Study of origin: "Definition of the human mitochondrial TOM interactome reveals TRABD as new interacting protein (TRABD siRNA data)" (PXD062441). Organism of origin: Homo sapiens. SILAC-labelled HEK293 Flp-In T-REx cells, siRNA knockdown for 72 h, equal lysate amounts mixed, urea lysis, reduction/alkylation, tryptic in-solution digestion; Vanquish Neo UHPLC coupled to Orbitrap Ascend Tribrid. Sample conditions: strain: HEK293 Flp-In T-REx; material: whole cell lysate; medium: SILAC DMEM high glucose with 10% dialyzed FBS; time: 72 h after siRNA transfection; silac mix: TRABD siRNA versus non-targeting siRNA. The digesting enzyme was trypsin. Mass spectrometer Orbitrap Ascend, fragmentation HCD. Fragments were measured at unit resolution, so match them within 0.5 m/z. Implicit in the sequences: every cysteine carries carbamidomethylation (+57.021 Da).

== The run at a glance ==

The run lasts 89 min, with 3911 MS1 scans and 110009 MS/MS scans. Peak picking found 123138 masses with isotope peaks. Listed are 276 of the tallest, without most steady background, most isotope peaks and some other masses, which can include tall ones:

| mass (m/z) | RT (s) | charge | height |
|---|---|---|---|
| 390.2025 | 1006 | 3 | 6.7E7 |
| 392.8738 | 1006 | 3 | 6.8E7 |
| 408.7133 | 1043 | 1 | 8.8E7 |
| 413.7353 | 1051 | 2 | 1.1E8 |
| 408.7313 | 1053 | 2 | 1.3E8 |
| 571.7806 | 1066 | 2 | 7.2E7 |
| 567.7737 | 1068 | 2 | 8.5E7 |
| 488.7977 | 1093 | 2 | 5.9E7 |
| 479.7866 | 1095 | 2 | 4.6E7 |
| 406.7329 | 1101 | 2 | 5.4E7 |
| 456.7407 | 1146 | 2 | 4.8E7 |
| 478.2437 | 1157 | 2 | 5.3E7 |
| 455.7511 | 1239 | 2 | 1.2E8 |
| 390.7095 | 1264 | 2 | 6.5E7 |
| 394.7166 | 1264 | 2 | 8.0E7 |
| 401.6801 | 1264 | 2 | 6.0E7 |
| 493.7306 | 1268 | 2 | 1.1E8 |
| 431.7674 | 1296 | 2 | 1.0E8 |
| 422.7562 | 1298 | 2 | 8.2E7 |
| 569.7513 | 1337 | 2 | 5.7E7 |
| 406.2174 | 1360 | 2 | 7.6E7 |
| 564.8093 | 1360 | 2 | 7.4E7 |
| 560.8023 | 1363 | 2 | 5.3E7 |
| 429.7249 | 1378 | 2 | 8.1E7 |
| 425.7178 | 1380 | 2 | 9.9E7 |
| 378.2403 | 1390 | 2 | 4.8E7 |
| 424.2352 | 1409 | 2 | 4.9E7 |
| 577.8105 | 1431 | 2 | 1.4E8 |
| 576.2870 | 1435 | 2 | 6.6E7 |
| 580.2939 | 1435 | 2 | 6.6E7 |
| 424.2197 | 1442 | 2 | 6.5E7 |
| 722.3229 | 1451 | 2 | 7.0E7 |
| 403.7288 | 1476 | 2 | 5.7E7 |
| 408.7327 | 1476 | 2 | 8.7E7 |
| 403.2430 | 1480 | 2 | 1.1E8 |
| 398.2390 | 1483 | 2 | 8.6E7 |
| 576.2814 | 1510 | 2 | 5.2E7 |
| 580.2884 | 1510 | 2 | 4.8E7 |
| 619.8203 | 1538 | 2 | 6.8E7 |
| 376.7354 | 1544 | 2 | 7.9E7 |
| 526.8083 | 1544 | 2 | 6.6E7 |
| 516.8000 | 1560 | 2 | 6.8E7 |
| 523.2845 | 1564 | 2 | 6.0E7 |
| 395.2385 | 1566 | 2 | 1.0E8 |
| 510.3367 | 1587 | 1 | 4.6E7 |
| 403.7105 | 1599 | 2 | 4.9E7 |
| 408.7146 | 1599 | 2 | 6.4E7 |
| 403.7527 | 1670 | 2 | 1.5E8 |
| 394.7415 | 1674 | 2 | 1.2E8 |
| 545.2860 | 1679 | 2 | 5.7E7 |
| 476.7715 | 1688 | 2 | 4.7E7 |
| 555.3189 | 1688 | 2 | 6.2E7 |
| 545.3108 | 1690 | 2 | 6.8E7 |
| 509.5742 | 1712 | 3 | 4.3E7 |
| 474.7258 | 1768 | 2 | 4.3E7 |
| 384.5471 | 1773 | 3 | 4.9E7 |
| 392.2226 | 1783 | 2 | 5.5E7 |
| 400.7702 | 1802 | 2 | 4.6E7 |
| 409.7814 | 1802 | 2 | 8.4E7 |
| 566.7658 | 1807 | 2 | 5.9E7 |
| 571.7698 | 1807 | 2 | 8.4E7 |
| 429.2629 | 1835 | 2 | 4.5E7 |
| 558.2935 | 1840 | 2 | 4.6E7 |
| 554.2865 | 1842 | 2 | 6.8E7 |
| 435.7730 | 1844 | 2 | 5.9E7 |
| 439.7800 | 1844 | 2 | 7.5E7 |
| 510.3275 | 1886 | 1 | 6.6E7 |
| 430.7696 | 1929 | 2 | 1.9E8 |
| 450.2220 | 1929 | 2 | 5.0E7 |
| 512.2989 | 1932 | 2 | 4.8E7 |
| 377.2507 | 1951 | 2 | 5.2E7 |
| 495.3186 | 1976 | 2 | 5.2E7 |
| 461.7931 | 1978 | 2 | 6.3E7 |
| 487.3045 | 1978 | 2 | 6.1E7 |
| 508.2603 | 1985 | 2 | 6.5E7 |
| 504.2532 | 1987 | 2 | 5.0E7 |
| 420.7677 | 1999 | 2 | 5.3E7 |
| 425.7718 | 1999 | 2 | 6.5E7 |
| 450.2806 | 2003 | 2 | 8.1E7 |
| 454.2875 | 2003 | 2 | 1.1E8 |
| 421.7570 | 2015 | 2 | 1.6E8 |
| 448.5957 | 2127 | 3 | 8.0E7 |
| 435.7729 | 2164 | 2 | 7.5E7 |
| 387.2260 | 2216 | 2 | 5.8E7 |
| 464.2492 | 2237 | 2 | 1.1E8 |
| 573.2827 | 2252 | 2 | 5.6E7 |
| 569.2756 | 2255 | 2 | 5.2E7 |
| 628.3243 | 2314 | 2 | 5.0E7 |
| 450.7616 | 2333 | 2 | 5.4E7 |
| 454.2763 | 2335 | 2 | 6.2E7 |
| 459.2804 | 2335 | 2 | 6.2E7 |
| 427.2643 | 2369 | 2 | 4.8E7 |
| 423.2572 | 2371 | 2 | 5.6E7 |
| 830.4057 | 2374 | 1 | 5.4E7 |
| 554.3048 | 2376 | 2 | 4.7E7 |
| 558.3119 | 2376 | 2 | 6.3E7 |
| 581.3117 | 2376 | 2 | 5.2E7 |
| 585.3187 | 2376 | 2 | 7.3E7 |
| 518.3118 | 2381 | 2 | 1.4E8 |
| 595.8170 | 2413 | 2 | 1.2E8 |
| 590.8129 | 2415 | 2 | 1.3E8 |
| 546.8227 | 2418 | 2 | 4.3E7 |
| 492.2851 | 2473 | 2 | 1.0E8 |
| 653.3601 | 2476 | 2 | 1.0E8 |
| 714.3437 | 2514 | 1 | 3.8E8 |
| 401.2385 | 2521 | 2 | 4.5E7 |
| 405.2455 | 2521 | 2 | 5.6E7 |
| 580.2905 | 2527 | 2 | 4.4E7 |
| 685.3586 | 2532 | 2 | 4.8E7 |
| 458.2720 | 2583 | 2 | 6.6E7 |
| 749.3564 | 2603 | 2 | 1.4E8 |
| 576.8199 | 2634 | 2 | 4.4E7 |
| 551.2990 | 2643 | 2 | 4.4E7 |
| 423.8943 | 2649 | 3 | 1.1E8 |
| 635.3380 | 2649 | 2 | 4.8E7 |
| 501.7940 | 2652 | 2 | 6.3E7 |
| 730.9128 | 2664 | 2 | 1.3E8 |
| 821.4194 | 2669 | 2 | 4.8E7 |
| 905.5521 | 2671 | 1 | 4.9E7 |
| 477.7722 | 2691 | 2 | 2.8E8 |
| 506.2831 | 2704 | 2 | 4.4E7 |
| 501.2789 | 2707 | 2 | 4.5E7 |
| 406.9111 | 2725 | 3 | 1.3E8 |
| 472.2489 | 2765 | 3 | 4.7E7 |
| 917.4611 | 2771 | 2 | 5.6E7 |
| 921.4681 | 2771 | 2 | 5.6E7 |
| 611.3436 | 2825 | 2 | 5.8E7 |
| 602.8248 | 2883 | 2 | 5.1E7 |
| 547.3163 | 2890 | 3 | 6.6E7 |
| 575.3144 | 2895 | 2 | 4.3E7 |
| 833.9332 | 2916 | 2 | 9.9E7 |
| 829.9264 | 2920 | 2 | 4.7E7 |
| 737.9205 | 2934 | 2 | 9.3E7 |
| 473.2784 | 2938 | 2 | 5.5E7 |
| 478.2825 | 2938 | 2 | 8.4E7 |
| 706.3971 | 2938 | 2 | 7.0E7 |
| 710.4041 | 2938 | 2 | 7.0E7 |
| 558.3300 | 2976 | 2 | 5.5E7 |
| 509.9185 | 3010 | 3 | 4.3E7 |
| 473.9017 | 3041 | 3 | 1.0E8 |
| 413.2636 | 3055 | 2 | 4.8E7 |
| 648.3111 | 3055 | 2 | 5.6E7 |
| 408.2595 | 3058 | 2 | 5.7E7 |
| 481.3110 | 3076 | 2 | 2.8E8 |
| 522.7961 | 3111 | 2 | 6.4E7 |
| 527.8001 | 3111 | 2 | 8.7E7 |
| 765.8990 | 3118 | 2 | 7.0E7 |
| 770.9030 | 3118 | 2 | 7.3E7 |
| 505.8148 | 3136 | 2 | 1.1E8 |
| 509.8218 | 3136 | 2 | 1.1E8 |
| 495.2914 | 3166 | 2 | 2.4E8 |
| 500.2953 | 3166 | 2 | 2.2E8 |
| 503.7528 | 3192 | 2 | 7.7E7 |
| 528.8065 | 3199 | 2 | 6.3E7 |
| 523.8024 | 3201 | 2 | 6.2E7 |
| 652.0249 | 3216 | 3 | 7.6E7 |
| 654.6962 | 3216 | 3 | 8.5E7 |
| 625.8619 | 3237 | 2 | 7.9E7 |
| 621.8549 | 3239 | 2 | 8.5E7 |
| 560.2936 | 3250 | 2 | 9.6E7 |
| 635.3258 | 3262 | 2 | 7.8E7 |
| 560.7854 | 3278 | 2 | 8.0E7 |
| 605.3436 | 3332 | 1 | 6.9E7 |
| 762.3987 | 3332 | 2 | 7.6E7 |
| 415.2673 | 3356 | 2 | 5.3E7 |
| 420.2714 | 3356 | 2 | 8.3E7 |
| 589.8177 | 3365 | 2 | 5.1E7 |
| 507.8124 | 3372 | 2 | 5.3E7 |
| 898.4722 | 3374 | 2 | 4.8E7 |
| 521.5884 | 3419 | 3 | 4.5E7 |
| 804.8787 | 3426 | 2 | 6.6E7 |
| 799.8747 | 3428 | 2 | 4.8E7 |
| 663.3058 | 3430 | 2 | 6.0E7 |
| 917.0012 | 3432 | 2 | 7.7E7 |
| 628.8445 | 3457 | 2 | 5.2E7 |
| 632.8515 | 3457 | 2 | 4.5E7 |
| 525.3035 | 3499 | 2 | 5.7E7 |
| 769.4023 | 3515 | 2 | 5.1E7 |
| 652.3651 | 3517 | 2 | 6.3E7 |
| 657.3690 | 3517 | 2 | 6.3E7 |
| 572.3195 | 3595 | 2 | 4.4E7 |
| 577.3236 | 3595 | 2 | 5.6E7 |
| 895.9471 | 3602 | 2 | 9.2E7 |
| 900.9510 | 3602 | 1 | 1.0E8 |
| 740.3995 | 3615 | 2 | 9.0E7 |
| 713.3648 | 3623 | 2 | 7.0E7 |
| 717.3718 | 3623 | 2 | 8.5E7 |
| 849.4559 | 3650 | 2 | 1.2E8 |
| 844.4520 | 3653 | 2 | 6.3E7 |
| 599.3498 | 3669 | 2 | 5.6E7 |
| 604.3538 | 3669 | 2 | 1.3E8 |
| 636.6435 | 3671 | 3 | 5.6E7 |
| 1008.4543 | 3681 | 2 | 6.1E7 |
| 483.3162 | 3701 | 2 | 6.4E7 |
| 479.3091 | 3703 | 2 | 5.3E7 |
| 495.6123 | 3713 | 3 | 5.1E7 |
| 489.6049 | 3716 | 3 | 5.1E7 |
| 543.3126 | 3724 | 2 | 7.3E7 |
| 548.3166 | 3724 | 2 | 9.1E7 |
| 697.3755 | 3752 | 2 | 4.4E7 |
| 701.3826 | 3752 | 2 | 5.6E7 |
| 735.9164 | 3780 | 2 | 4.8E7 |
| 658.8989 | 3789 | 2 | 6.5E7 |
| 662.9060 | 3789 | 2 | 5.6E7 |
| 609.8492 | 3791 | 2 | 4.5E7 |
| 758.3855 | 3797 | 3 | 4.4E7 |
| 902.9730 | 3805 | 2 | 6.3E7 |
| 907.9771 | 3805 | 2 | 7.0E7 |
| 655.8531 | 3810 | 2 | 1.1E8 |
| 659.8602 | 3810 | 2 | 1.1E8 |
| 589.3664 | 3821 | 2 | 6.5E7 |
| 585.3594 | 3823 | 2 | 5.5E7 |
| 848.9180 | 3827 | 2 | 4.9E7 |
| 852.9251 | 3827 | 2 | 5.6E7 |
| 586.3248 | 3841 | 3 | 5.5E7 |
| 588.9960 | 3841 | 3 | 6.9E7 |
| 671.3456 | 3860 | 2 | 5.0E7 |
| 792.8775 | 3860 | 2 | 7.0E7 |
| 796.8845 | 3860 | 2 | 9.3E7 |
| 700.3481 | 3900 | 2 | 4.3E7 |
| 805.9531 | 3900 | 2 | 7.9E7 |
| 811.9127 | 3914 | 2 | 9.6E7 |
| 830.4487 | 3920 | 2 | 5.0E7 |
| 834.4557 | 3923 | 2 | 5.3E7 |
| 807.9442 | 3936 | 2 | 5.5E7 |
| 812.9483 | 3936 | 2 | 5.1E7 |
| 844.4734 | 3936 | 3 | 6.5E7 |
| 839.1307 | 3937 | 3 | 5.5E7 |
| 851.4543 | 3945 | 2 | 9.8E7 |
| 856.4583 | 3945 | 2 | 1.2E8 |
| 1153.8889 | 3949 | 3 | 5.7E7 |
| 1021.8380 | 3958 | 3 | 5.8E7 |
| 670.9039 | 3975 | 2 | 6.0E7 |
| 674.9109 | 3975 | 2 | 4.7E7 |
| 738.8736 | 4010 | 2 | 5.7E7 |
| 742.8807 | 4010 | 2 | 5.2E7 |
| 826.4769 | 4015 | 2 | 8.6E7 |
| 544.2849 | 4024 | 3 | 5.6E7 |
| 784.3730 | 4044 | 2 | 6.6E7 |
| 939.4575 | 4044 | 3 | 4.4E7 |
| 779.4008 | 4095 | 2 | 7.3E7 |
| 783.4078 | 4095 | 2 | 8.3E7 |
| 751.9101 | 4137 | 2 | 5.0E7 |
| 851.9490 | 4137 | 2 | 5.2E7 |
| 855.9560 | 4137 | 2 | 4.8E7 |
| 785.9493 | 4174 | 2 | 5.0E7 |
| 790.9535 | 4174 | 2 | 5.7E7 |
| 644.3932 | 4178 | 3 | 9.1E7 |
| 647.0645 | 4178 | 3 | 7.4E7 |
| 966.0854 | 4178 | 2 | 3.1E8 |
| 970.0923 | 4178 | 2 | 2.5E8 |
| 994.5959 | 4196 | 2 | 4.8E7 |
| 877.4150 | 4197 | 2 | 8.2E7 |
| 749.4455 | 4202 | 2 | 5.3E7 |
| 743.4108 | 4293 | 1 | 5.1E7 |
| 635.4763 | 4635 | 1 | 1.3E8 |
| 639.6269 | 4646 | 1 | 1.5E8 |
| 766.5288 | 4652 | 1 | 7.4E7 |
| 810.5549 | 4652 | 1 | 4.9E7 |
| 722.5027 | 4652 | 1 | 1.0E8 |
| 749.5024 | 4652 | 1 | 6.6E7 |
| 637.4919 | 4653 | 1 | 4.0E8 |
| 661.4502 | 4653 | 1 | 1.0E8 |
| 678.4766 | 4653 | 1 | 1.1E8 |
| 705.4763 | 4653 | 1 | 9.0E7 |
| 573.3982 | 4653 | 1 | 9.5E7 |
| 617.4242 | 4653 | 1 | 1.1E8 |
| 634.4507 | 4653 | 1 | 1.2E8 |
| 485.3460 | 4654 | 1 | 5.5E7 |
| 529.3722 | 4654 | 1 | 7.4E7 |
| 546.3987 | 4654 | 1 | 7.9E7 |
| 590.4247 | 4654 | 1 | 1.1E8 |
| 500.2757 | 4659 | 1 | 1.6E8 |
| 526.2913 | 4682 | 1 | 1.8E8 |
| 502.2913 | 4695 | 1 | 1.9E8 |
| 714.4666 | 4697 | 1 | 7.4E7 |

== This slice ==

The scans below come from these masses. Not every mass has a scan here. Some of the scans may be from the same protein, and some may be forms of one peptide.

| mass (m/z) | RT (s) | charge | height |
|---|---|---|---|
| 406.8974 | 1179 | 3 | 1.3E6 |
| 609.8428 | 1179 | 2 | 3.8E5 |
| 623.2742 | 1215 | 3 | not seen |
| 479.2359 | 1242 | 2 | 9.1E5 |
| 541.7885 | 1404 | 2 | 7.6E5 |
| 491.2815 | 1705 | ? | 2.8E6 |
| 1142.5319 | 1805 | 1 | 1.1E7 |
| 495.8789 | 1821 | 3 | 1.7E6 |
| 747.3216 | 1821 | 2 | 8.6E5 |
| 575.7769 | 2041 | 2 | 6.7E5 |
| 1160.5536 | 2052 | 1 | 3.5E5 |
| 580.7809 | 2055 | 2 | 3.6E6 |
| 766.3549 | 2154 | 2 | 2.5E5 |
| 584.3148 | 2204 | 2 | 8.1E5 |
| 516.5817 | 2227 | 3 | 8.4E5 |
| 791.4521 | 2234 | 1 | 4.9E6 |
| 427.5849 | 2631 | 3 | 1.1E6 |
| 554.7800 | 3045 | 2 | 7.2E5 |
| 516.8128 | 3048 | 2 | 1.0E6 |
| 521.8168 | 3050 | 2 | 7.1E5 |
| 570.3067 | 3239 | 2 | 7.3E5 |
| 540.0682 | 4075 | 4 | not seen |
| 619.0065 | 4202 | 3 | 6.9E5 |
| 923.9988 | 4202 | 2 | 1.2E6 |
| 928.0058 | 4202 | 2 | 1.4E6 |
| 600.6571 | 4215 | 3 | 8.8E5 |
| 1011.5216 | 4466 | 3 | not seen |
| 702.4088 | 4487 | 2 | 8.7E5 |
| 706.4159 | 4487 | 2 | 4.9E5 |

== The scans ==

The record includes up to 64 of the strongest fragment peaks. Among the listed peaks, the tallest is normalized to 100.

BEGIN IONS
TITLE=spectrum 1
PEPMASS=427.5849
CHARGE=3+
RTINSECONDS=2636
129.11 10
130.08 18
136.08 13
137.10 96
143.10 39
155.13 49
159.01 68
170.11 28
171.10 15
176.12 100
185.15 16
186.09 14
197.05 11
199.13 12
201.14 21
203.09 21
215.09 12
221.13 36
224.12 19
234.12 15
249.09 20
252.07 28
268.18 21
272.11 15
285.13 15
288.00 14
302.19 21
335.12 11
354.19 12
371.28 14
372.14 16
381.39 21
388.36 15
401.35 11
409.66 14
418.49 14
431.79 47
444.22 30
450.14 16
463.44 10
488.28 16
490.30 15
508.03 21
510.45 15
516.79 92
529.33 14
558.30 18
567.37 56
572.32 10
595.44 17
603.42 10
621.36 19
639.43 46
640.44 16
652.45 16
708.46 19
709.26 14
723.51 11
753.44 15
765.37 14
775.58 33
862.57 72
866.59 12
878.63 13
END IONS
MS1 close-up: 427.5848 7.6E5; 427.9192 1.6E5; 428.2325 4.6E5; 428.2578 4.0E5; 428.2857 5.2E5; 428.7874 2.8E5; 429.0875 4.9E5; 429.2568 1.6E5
Labelled peaks:
137.10  y1-H2O
155.13  y1
221.13  a2
249.09  b2
268.18  y2
381.39  y3
388.36  y6(2+)
431.79  y7(2+)
488.28  y8(2+) or b5-H2O
510.45  y4
516.79  y9(2+)
567.37  y10(2+)
639.43  y5
640.44  y5 13C
753.44  b7-H2O
775.58  y6
862.57  y7
Likeliest peptide: FTGLSK(+8.01)EELLK(+8.01) (high, 99%)

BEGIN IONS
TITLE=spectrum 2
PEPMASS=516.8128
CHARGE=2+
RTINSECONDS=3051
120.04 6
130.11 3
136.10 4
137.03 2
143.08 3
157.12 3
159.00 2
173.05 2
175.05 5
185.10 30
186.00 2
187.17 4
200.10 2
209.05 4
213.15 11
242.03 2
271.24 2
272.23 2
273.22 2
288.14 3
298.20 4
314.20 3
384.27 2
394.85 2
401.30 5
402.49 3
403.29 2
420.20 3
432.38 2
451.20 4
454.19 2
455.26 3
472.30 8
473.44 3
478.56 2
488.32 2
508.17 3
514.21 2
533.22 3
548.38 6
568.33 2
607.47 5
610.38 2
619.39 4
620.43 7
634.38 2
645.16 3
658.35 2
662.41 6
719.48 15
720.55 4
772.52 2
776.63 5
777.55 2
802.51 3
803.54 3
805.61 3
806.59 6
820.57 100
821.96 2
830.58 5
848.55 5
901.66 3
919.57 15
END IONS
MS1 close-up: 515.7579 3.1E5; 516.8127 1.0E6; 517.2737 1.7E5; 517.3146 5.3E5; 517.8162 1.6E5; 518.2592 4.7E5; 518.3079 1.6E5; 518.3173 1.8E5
Labelled peaks:
120.04  immonium F
157.12  y1-H2O
175.05  y1
185.10  a2
213.15  b2
288.14  y2
314.20  b3
384.27  y3-NH3
401.30  y3
548.38  y4
662.41  y5
719.48  y6
720.55  y6 13C
802.51  y7-H2O
820.57  y7
830.58  a8
919.57  y8
Likeliest peptide: IVTGNFILR (high, 99%)

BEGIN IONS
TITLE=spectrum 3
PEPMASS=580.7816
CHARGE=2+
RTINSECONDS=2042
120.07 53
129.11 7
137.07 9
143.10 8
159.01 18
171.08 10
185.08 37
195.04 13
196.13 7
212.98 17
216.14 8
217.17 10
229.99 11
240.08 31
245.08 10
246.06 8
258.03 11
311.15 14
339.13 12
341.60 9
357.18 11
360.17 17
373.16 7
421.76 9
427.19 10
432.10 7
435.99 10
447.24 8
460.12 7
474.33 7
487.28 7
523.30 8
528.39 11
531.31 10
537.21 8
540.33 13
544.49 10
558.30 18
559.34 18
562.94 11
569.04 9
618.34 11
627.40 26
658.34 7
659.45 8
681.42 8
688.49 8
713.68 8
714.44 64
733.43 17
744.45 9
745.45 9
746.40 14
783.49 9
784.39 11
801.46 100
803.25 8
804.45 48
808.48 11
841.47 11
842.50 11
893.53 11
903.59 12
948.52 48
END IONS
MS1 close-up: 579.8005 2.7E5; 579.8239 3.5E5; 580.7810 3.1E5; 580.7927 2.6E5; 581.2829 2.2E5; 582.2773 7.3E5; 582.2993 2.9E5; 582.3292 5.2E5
Labelled peaks:
120.07  immonium F
185.08  a2 or y1
195.04  b2-H2O
212.98  b2
360.17  b3
427.19  y3
447.24  b4
540.33  y4
627.40  y5
714.44  y6
784.39  y7-NH3
801.46  y7
948.52  y8
Likeliest peptide: DPFSSSLQNR(+10.01) (high, 99%)

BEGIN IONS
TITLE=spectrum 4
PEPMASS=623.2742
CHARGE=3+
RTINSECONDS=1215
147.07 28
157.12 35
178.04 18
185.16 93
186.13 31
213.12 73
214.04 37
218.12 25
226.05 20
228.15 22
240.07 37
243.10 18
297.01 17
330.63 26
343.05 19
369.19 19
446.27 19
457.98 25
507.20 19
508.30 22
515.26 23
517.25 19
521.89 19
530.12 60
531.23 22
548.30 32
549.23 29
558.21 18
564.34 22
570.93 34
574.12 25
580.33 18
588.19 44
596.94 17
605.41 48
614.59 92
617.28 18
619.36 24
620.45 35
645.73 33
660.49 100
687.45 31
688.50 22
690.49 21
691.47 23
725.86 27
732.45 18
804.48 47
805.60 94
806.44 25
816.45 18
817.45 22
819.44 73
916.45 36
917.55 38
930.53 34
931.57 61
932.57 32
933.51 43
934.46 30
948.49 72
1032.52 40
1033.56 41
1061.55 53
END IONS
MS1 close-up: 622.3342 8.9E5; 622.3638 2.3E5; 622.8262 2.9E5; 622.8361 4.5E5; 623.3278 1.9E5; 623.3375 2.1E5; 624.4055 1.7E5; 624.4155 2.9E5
Labelled peaks:
185.16  y1
330.63  y6(2+)
369.19  y3
507.20  y9(2+)
508.30  b7(2+)
564.34  y10(2+)
580.33  y14(3+)
617.28  precursor-H2O(3+)
645.73  y11(2+)
660.49  y6
725.86  y12(2+)
Likeliest peptide: EQCCYNCGK(+8.01)PGHLAR(+10.01) (high, 99%)

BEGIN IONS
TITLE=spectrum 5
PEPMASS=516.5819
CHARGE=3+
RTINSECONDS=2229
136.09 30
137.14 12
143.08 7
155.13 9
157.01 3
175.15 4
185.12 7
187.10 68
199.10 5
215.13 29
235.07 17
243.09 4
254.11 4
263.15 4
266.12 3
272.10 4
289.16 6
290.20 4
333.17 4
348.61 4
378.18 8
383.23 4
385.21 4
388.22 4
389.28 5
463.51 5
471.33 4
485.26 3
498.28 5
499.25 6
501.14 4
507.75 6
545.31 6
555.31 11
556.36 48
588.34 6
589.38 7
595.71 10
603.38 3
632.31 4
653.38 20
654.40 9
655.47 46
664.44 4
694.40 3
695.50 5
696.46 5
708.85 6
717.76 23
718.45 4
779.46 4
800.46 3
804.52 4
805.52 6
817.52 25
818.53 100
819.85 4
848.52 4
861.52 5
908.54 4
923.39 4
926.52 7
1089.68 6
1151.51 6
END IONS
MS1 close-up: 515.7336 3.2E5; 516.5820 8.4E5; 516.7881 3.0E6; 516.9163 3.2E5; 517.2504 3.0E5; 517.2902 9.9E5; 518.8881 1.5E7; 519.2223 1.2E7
Labelled peaks:
136.09  immonium Y
155.13  y1
215.13  a2
243.09  b2
266.12  y2-H2O
383.23  y3
385.21  b6(2+)
498.28  y4
545.31  y8(2+)
595.71  y9(2+)
653.38  y10(2+)
664.44  y5
717.76  y11(2+)
779.46  y6
926.52  y7
1089.68  y8
Likeliest peptide: LEDTYFDR(+10.01)DVEK(+8.01) (high, 99%)

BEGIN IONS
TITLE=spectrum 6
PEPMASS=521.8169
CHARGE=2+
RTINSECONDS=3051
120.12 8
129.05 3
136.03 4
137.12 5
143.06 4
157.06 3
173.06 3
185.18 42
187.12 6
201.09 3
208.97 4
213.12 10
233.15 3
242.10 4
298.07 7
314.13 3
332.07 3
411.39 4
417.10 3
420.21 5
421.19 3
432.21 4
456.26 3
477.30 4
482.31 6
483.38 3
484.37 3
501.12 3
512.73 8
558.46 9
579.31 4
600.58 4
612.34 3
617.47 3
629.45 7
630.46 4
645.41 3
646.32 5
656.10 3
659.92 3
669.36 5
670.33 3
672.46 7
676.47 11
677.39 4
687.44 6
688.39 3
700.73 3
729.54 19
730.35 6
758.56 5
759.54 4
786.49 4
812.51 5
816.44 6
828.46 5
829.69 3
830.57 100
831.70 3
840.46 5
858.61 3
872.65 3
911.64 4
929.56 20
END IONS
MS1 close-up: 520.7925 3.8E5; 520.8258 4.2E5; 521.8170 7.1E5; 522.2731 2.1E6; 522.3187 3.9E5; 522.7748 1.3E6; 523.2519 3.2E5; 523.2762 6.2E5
Relative to scan 2, the neutral mass is about 10.01 Da heavier. The peaks in common include that scan's b2. Shifted by that mass: that scan's y3 to 411.39, y4 to 558.46, y5 to 672.46, y6 to 729.54, y7 to 830.57.
Labelled peaks:
120.12  immonium F
185.18  y1 or a2
213.12  b2
411.39  y3
512.73  precursor-H2O(2+)
558.46  y4
672.46  y5
729.54  y6
730.35  y6 13C
812.51  y7-H2O
830.57  y7
831.70  y7 13C
840.46  b8-H2O
858.61  b8
911.64  y8-H2O
929.56  y8
Likeliest peptide: IVTGNFILR(+10.01) (high, 99%)

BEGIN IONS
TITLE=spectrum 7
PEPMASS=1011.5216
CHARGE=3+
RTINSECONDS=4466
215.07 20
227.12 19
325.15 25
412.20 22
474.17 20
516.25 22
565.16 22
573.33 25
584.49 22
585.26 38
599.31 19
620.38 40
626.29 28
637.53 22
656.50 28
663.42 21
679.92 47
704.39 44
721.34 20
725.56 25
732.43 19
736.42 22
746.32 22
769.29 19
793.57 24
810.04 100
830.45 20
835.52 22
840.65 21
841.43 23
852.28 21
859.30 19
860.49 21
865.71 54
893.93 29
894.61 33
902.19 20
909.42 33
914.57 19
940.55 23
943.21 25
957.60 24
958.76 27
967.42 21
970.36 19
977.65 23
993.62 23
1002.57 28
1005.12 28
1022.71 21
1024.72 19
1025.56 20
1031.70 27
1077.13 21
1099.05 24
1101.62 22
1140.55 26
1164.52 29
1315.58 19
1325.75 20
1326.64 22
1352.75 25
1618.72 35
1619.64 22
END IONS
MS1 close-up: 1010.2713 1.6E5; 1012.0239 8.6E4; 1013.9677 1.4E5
Labelled peaks:
227.12  b2
573.33  b6-H2O or y9(2+)
584.49  y4
865.71  y16(2+)
909.42  y17(2+)
957.60  y19-H2O(2+)
1101.62  b11
1326.64  y26(2+)
Likeliest peptide: LIPGPLSPVARGGSNGGSNVGMEDGERPRR (very low, 25%) / EPAER(+10.01)AGVGEPPEPGGR(+10.01)PEPGPR(+10.01)GFVPQK(+8.01) (very low, 10%)
More than one sequence is compatible with the scan.

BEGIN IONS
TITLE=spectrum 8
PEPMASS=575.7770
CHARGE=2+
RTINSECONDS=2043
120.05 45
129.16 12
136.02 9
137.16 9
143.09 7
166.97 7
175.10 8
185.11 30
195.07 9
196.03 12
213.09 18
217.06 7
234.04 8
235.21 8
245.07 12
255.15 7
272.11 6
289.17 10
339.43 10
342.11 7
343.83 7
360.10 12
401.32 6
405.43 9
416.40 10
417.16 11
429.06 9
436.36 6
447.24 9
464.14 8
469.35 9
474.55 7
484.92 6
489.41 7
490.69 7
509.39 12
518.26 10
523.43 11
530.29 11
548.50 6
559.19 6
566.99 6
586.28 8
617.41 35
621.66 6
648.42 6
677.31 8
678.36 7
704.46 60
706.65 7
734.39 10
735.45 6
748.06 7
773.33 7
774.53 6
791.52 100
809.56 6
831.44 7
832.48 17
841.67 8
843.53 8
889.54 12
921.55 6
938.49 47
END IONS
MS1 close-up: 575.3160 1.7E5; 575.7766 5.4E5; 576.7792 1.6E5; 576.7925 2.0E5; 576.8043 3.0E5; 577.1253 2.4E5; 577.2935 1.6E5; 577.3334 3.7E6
Compared with scan 3, this peptide measures about 10.01 Da lighter. The peaks in common include scan 3's b2, b3 and b4. Shifted by that mass: that scan's y3 to 417.16, y4 to 530.29, y5 to 617.41, y6 to 704.46, y7 to 791.52.
Labelled peaks:
120.05  immonium F
175.10  y1
185.11  a2
195.07  b2-H2O
213.09  b2
272.11  y2-NH3
289.17  y2
342.11  b3-H2O
360.10  b3
417.16  y3
447.24  b4
509.39  y9-H2O(2+)
518.26  y9(2+)
530.29  y4
617.41  y5
704.46  y6
734.39  b7
735.45  b7 13C
773.33  y7-H2O
791.52  y7
921.55  y8-NH3
938.49  y8
Likeliest peptide: DPFSSSLQNR (high, 99%)

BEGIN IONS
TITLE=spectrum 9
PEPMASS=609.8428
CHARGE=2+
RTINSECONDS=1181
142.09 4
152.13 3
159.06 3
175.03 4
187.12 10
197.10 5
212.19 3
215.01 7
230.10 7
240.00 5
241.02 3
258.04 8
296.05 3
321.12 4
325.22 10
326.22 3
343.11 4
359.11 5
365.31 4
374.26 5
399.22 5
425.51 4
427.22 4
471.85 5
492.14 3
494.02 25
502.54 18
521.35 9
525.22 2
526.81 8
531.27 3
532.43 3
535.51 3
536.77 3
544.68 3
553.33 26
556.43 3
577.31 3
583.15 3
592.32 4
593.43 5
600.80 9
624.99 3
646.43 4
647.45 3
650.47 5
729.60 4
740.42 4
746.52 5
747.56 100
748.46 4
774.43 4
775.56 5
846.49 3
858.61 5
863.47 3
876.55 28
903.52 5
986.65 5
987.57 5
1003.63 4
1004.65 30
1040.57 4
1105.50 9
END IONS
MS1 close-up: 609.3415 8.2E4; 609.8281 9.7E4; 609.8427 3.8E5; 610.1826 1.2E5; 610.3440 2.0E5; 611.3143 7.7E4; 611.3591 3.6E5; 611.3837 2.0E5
Labelled peaks:
187.12  a2
197.10  b2-H2O
215.01  b2
321.12  y2
325.22  b3-H2O
343.11  b3
494.02  y8-H2O(2+)
502.54  y8(2+)
521.35  y4
553.33  y9(2+)
600.80  precursor-H2O(2+)
650.47  y5
747.56  y6
748.46  y6 13C
858.61  y7-H2O
876.55  y7
986.65  y8-H2O
987.57  y8-NH3
1004.65  y8
1105.50  y9
Likeliest peptide: LTQEPESIR(+10.01)K(+8.01) (high, 99%)

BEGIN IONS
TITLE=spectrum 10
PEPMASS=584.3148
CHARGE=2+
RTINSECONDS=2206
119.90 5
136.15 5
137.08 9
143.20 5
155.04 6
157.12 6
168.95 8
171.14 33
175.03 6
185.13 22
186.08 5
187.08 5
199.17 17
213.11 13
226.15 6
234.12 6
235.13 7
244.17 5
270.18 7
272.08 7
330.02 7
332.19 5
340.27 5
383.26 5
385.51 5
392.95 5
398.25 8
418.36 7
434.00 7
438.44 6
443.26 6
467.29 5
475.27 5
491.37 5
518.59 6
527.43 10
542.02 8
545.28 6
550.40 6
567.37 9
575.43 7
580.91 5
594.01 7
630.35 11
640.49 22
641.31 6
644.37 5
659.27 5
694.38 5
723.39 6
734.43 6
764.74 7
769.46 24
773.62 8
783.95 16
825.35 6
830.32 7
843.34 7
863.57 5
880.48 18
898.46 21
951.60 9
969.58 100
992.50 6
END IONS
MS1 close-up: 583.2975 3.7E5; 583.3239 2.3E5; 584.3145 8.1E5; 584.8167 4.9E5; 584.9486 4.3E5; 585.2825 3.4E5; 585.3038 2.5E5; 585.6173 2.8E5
Labelled peaks:
171.14  a2
185.13  y1
199.17  b2
270.18  b3
398.25  y3
527.43  y4
640.49  y5
769.46  y6
880.48  y7-H2O
898.46  y7
951.60  y8-H2O
969.58  y8
Likeliest peptide: VVAEELENVR(+10.01) (high, 99%)

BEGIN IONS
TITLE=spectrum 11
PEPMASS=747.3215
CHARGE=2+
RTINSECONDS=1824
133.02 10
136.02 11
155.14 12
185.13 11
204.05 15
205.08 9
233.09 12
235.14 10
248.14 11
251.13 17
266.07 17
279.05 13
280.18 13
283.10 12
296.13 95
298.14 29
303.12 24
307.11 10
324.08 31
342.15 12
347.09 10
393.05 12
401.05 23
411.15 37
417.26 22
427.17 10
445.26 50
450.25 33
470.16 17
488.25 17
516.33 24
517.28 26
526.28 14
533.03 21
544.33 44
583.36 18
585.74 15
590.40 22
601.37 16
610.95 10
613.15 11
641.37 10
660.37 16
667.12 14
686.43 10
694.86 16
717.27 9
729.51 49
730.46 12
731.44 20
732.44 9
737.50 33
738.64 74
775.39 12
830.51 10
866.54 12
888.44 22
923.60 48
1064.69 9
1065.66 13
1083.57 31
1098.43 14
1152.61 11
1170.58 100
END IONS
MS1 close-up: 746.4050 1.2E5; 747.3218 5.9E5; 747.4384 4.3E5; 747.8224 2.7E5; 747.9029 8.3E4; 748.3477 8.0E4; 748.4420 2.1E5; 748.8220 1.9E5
Labelled peaks:
133.02  a1
136.02  immonium Y
155.14  y1
283.10  y2
296.13  a2
324.08  b2
411.15  b3
516.33  y4-NH3
590.40  y5
737.50  y6
738.64  precursor-H2O(2+)
866.54  y7
923.60  y8
1083.57  y9
1098.43  b9
1152.61  y10-H2O
1170.58  y10
Likeliest peptide: CYSCGEFGHIQK(+8.01) (high, 99%)

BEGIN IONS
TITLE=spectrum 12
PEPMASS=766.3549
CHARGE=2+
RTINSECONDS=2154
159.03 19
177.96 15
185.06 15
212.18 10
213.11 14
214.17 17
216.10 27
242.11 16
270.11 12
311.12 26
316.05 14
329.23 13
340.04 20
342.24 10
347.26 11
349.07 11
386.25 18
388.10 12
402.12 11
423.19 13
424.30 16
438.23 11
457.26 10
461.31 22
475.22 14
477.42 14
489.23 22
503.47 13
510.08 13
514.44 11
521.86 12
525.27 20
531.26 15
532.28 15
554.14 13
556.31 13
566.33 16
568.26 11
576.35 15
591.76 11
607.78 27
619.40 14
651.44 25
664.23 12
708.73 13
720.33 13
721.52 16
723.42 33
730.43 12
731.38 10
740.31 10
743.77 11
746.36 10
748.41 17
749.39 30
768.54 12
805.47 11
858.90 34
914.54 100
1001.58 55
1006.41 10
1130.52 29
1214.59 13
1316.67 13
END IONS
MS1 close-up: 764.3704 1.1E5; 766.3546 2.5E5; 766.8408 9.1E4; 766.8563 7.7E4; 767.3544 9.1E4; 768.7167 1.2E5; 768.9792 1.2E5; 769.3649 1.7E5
Labelled peaks:
159.03  immonium W
185.06  y1
216.10  b2
402.12  b3
531.26  b4
532.28  y4
730.43  y6
914.54  y8
1001.58  y9
1130.52  y10
1316.67  y11
Likeliest peptide: SQWESPSPTPSYR(+10.01) (high, 99%)

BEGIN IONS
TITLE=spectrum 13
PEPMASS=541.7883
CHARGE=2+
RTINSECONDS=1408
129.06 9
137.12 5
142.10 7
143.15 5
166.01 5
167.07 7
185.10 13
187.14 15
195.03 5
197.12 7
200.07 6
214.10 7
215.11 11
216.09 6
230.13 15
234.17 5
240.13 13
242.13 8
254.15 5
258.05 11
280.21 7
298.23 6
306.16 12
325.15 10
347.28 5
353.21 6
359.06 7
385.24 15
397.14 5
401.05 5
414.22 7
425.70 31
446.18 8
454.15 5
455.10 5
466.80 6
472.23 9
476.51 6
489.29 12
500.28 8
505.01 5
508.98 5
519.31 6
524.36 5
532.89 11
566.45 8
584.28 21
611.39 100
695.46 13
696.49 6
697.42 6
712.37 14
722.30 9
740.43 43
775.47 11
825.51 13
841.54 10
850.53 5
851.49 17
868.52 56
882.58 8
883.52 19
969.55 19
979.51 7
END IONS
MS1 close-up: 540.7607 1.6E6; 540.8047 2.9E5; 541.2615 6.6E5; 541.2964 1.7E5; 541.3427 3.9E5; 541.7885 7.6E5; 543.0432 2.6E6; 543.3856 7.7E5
Against scan 9, the neutral mass is about 136.11 Da lighter. The peaks in common include that scan's b2. Moved by the same mass: scan 9's y2 to 185.10 (y1 here), y4 to 385.24 (y3 here), y6 to 611.39 (y5 here), y7 to 740.43 (y6 here), y8 to 868.52 (y7 here).
Labelled peaks:
167.07  y1-H2O
185.10  y1
187.14  a2
197.12  b2-H2O
215.11  b2
280.21  y2-H2O
298.23  y2
306.16  y5(2+)
325.15  b3-H2O
385.24  y3
425.70  y7-H2O(2+)
472.23  b4
532.89  precursor-H2O(2+)
611.39  y5
740.43  y6
850.53  y7-H2O
851.49  y7-NH3
868.52  y7
969.55  y8
Likeliest peptide: LTQEPESIR(+10.01) (high, 99%)

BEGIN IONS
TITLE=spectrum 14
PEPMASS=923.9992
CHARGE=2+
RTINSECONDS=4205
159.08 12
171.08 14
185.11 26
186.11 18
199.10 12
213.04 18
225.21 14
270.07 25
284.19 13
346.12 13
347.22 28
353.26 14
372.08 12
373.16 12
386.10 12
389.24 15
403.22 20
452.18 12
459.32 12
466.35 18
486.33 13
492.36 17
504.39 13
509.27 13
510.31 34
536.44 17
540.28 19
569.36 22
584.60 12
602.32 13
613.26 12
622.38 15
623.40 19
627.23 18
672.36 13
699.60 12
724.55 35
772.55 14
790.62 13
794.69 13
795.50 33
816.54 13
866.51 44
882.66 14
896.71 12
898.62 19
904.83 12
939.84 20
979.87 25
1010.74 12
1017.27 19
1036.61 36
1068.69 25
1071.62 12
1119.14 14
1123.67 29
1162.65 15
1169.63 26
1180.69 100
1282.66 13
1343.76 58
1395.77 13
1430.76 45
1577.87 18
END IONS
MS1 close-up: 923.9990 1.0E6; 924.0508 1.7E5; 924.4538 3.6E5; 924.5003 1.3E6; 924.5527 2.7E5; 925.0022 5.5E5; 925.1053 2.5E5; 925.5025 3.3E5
Labelled peaks:
171.08  b2
270.07  b3
347.22  y3
389.24  a4
486.33  b5-H2O
492.36  y4-H2O
504.39  b5
510.31  y4
623.40  y5
672.36  y13(2+)
724.55  y6
795.50  y7
866.51  y8
1036.61  y10
1123.67  y11
1162.65  y12-H2O
1180.69  y12
1343.76  y13
1430.76  y14
1577.87  y15
Likeliest peptide: IGVFSYGSGLAATLYSLK (high, 99%)

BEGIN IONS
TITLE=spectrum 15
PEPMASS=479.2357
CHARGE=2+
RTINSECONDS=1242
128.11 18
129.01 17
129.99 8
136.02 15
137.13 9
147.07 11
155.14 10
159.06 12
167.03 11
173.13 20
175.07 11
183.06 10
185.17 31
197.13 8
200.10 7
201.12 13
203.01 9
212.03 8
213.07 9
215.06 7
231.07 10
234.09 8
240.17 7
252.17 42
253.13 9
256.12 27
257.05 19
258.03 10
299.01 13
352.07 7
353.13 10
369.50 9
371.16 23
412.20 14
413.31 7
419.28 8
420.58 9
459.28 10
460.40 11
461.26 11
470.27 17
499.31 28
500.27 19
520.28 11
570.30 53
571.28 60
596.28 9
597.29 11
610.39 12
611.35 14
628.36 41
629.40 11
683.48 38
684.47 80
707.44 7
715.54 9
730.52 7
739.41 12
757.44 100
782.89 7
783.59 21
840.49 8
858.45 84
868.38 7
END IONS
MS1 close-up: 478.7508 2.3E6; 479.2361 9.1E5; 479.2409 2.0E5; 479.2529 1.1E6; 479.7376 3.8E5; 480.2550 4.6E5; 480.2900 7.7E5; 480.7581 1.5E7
Labelled peaks:
159.06  immonium W
173.13  a2
183.06  b2-H2O
185.17  y1
201.12  b2
371.16  y2
470.27  precursor-H2O(2+)
500.27  y3
570.30  b5-NH3
611.35  y4-NH3
628.36  y4
629.40  y4 13C
739.41  y5-H2O
757.44  y5
858.45  y6
Likeliest peptide: VTEQEWR(+10.01) (high, 99%)

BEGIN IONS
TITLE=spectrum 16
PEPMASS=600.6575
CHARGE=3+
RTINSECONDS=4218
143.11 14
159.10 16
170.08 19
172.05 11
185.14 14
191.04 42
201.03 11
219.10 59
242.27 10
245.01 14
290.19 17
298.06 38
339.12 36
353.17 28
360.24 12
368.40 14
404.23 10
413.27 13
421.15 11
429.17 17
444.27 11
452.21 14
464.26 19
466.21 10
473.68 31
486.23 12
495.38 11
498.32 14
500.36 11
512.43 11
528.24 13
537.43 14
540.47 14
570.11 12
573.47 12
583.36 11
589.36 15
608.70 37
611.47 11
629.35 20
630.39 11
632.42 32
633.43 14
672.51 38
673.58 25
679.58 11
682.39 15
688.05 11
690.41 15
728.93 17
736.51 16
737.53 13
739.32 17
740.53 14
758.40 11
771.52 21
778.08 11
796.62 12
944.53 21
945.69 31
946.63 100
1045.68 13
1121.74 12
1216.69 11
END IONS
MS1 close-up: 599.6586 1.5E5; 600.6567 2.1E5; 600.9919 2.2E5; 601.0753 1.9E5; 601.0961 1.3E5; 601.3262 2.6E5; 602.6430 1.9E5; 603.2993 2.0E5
Labelled peaks:
185.14  y1
191.04  a2
219.10  b2
242.27  y2
290.19  b3
339.12  y3
452.21  y4
473.68  y8(2+)
528.24  y14(3+)
589.36  y5
608.70  y11(2+)
682.39  y12(2+)
736.51  y6
946.63  y8
1045.68  y9
1216.69  y11
Likeliest peptide: FAAFFGNVPIFHIPGR(+10.01) (high, 99%)

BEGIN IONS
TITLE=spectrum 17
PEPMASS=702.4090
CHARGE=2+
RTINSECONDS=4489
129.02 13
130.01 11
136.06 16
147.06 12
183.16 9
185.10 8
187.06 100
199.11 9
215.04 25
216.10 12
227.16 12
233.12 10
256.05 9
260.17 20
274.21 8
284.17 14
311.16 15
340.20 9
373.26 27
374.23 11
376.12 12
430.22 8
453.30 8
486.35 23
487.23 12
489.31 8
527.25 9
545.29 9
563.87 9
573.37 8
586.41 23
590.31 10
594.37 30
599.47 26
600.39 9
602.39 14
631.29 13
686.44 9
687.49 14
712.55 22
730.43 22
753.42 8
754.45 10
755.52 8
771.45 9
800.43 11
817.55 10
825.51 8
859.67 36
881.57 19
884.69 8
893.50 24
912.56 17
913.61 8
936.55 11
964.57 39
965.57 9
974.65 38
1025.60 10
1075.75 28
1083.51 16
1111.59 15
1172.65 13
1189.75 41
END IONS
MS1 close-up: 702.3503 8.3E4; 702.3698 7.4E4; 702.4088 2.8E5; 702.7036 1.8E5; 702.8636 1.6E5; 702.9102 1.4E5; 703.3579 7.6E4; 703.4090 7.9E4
Labelled peaks:
147.06  y1
187.06  a2
215.04  b2
260.17  y2
311.16  b3-H2O
373.26  y3
430.22  b4
486.35  y4
527.25  b5-H2O
545.29  b5
599.47  y5
600.39  y5 13C
712.55  y6
859.67  y7
974.65  y8
1075.75  y9
1189.75  y10
Likeliest peptide: DVNTDFLLILLK (high, 99%)

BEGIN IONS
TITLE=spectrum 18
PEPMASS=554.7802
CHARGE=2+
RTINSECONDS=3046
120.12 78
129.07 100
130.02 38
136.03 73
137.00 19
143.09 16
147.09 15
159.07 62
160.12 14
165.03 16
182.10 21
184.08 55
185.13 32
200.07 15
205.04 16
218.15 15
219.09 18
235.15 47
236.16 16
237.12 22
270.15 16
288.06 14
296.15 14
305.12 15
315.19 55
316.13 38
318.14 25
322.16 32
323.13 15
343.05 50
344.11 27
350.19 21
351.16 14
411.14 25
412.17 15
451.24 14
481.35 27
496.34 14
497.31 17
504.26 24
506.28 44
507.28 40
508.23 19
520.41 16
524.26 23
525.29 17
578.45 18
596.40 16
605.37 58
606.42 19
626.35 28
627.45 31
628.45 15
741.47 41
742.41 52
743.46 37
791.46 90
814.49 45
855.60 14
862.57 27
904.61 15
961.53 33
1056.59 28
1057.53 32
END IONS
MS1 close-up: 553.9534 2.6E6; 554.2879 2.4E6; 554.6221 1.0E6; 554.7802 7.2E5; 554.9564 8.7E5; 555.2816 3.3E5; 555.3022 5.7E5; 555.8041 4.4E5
Labelled peaks:
136.03  immonium Y
159.07  immonium W
205.04  b2
318.14  b3 or y2
481.35  y8(2+)
504.26  y4
605.37  y5
606.42  y5 13C
791.46  y6
904.61  y7
961.53  y8
Likeliest peptide: FGIWTGEYK(+8.01) (high, 99%)

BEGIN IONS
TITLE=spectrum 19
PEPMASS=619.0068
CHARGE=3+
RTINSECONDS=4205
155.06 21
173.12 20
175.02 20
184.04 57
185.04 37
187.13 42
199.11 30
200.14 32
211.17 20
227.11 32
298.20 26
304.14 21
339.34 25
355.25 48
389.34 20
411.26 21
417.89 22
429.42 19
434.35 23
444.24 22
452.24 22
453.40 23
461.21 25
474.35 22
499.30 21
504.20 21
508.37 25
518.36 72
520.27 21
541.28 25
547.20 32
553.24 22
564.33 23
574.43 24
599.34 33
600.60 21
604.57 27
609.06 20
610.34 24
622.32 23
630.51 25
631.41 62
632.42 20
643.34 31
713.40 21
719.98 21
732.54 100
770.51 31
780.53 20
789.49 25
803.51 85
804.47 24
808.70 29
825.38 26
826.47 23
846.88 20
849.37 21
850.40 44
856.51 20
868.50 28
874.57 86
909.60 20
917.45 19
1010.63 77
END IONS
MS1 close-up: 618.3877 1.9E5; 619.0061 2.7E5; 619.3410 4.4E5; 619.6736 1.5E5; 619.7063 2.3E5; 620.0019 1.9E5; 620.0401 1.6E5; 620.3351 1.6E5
Compared with scan 14, the neutral mass is about 8.01 Da heavier. Shifted by that mass: scan 14's y3 to 355.25, y4 to 518.36, y5 to 631.41, y6 to 732.54, y7 to 803.51.
Labelled peaks:
155.06  y1
355.25  y3
389.34  a4
518.36  y4
631.41  y5
632.42  y5 13C
719.98  y14(2+)
732.54  y6
803.51  y7
804.47  y7 13C
856.51  y8-H2O
868.50  b9
874.57  y8
Likeliest peptide: IGVFSYGSGLAATLYSLK(+8.01) (high, 99%)

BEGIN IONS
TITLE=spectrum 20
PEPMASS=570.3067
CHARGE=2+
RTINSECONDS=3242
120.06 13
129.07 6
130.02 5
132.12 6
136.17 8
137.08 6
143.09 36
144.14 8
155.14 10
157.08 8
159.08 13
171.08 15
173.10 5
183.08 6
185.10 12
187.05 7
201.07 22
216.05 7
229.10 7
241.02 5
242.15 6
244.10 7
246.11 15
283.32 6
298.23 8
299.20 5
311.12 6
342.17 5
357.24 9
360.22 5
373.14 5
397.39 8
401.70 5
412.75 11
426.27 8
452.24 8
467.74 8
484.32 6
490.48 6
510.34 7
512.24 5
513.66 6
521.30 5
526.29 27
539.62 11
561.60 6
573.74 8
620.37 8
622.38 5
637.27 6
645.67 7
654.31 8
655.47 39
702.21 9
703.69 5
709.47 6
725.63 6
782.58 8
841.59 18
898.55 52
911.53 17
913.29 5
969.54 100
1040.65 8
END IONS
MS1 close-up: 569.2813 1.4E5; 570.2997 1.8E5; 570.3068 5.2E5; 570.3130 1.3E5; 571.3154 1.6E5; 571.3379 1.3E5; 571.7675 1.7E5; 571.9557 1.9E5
Labelled peaks:
143.09  a2
159.08  immonium W
171.08  b2
185.10  y1
242.15  b3
298.23  y2
397.39  y3
526.29  y4
637.27  y5-H2O
655.47  y5
841.59  y6
898.55  y7
969.54  y8
Likeliest peptide: AVAGWEEVLR(+10.01) (high, 99%)

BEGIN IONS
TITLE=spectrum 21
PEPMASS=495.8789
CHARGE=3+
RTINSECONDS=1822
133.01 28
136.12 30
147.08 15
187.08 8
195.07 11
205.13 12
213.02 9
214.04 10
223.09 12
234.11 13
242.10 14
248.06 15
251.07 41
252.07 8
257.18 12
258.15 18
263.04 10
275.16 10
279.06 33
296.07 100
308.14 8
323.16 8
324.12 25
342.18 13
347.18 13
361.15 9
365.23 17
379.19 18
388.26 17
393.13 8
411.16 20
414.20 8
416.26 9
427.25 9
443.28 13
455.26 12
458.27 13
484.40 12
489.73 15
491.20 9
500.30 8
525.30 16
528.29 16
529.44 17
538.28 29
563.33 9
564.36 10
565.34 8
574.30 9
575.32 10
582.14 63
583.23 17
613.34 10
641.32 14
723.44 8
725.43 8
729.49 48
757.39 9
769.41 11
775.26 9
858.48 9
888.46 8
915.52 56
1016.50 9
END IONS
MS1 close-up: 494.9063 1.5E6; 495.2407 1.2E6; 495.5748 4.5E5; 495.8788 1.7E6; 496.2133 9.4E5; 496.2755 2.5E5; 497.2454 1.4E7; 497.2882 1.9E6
Relative to scan 11, this peptide measures about 8.01 Da lighter. Shared peaks include scan 11's b2 and b3. Shifted by that mass: scan 11's y1 to 147.08, y2 to 275.16, y6 to 729.49, y7 to 858.48, y8 to 915.52.
Labelled peaks:
133.01  a1
136.12  immonium Y
147.08  y1
257.18  y2-H2O
258.15  y2-NH3
275.16  y2
296.07  a2
324.12  b2
365.23  y6(2+)
379.19  b6(2+)
388.26  y3
393.13  b3-H2O
411.16  b3
458.27  y8(2+)
525.30  y4
538.28  y9(2+)
564.36  y5-H2O
582.14  y10(2+)
729.49  y6
858.48  y7
915.52  y8
Likeliest peptide: CYSCGEFGHIQK (high, 99%)

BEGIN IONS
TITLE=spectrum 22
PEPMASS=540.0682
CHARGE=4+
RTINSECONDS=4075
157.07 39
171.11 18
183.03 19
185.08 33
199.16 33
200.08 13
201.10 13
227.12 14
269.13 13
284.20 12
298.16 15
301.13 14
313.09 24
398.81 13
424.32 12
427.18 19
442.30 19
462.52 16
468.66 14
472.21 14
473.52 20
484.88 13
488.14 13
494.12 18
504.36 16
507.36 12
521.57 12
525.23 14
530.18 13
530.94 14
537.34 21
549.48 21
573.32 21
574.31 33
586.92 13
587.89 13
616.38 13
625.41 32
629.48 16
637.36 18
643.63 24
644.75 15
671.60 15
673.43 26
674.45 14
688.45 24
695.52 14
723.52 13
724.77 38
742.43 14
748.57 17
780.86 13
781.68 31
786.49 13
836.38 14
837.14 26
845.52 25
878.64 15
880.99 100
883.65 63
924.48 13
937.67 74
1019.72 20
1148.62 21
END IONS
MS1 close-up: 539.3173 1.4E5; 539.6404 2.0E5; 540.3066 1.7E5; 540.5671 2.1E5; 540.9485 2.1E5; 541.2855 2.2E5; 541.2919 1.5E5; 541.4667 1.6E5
Labelled peaks:
171.11  b2
185.08  y1
199.16  b4(2+)
284.20  b3
427.18  y3
442.30  y7(2+)
521.57  y12(3+)
574.31  y4
587.89  y14(3+)
625.41  y15(3+)
643.63  y10(2+)
673.43  y5
674.45  y5 13C
724.77  y11(2+)
781.68  y12(2+)
786.49  y6
845.52  y13(2+)
880.99  y14(2+)
883.65  y7
937.67  y15(2+)
1019.72  y8
1148.62  y9
Likeliest peptide: VAILAQLYHEK(+8.01)PLVFLER(+10.01) (high, 99%)

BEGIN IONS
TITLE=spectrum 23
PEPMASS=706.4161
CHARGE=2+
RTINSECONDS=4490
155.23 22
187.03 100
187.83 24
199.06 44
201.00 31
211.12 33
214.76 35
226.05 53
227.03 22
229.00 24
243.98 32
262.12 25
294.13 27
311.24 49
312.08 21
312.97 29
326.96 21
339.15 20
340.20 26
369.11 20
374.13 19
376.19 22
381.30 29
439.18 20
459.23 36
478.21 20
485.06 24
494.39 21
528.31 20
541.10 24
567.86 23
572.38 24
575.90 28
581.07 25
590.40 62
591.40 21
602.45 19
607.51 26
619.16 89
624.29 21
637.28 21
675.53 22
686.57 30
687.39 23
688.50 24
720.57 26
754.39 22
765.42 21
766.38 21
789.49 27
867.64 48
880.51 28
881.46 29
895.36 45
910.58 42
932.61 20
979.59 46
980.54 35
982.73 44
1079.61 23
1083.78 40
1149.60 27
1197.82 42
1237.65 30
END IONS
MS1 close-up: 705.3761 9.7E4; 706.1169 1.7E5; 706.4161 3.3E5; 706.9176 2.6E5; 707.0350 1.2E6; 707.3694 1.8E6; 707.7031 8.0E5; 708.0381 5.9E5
Relative to scan 17, this peptide measures about 8.01 Da heavier. Moved by the same mass: scan 17's y1 to 155.23, y3 to 381.30, y4 to 494.39, y5 to 607.51, y6 to 720.57.
Labelled peaks:
155.23  y1
187.03  a2
311.24  b3-H2O
381.30  y3
494.39  y4
528.31  b5-NH3
607.51  y5
720.57  y6
867.64  y7
982.73  y8
1083.78  y9
1197.82  y10
Likeliest peptide: DVNTDFLLILLK(+8.01) (high, 99%)

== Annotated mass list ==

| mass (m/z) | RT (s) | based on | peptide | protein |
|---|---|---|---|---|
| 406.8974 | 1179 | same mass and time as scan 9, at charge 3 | LTQEPESIR(+10.01)K(+8.01) | CLTB |
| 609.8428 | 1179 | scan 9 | LTQEPESIR(+10.01)K(+8.01) | CLTB |
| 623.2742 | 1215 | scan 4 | EQCCYNCGK(+8.01)PGHLAR(+10.01) | CNBP |
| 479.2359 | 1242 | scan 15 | VTEQEWR(+10.01) | CLTB |
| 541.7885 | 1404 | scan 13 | LTQEPESIR(+10.01) | CLTB |
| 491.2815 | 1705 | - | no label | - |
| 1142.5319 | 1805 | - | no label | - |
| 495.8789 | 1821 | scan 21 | CYSCGEFGHIQK | CNBP |
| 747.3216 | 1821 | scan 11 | CYSCGEFGHIQK(+8.01) | CNBP |
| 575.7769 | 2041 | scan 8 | DPFSSSLQNR | DHX30 |
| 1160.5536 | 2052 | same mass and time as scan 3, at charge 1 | DPFSSSLQNR(+10.01) | DHX30 |
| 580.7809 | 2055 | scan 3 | DPFSSSLQNR(+10.01) | DHX30 |
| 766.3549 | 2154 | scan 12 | SQWESPSPTPSYR(+10.01) | DHX38 |
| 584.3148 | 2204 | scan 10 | VVAEELENVR(+10.01) | FBXO22 |
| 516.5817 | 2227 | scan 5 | LEDTYFDR(+10.01)DVEK(+8.01) | HMGCS1 |
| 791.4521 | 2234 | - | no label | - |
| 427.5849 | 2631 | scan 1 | FTGLSK(+8.01)EELLK(+8.01) | SLC3A2 |
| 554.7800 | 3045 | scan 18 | FGIWTGEYK(+8.01) | ZCCHC3 |
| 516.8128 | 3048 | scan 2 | IVTGNFILR | FBXO22 |
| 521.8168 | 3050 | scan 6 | IVTGNFILR(+10.01) | FBXO22 |
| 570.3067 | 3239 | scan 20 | AVAGWEEVLR(+10.01) | DHX30 |
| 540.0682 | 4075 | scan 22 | VAILAQLYHEK(+8.01)PLVFLER(+10.01) | CCDC97 |
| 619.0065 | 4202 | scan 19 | IGVFSYGSGLAATLYSLK(+8.01) | HMGCS1 |
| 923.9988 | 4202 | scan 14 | IGVFSYGSGLAATLYSLK | HMGCS1 |
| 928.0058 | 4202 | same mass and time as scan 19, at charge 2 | IGVFSYGSGLAATLYSLK(+8.01) | HMGCS1 |
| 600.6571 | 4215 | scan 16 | FAAFFGNVPIFHIPGR(+10.01) | DHX38 |
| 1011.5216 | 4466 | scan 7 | LIPGPLSPVARGGSNGGSNVGMEDGERPRR (only a guess) | - |
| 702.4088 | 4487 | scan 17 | DVNTDFLLILLK | DHX30 |
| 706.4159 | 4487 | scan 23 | DVNTDFLLILLK(+8.01) | DHX30 |

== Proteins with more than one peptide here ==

- Scans 2, 6 and 10: 2 peptides of F-box only protein 22 (FBXO22, Q8NEZ5). These scans cover residues 87-96 and 368-376 of its 403 residues.
- Scans 3, 8, 17, 20 and 23: 3 peptides of ATP-dependent RNA helicase DHX30 (DHX30, Q7L2E3). These scans cover residues 565-576, 909-918 and 942-951 of its 1194 residues.
- Scans 4, 11 and 21: 2 peptides of CCHC-type zinc finger nucleic acid binding protein (CNBP, P62633). These scans cover residues 95-109 and 119-130 of its 177 residues.
- Scans 5, 14 and 19: 2 peptides of Hydroxymethylglutaryl-CoA synthase, cytoplasmic (HMGCS1, Q01581). These scans cover residues 306-317 and 370-387 of its 520 residues.
- Scans 9, 13 and 15: 3 peptides of Clathrin light chain B (CLTB, P09497). These scans cover residues 96-105 and 123-129 of its 229 residues.
- Scans 12 and 16: 2 peptides of Pre-mRNA-splicing factor ATP-dependent RNA helicase PRP16 (DHX38, Q92620). These scans cover residues 228-240 and 692-707 of its 1227 residues.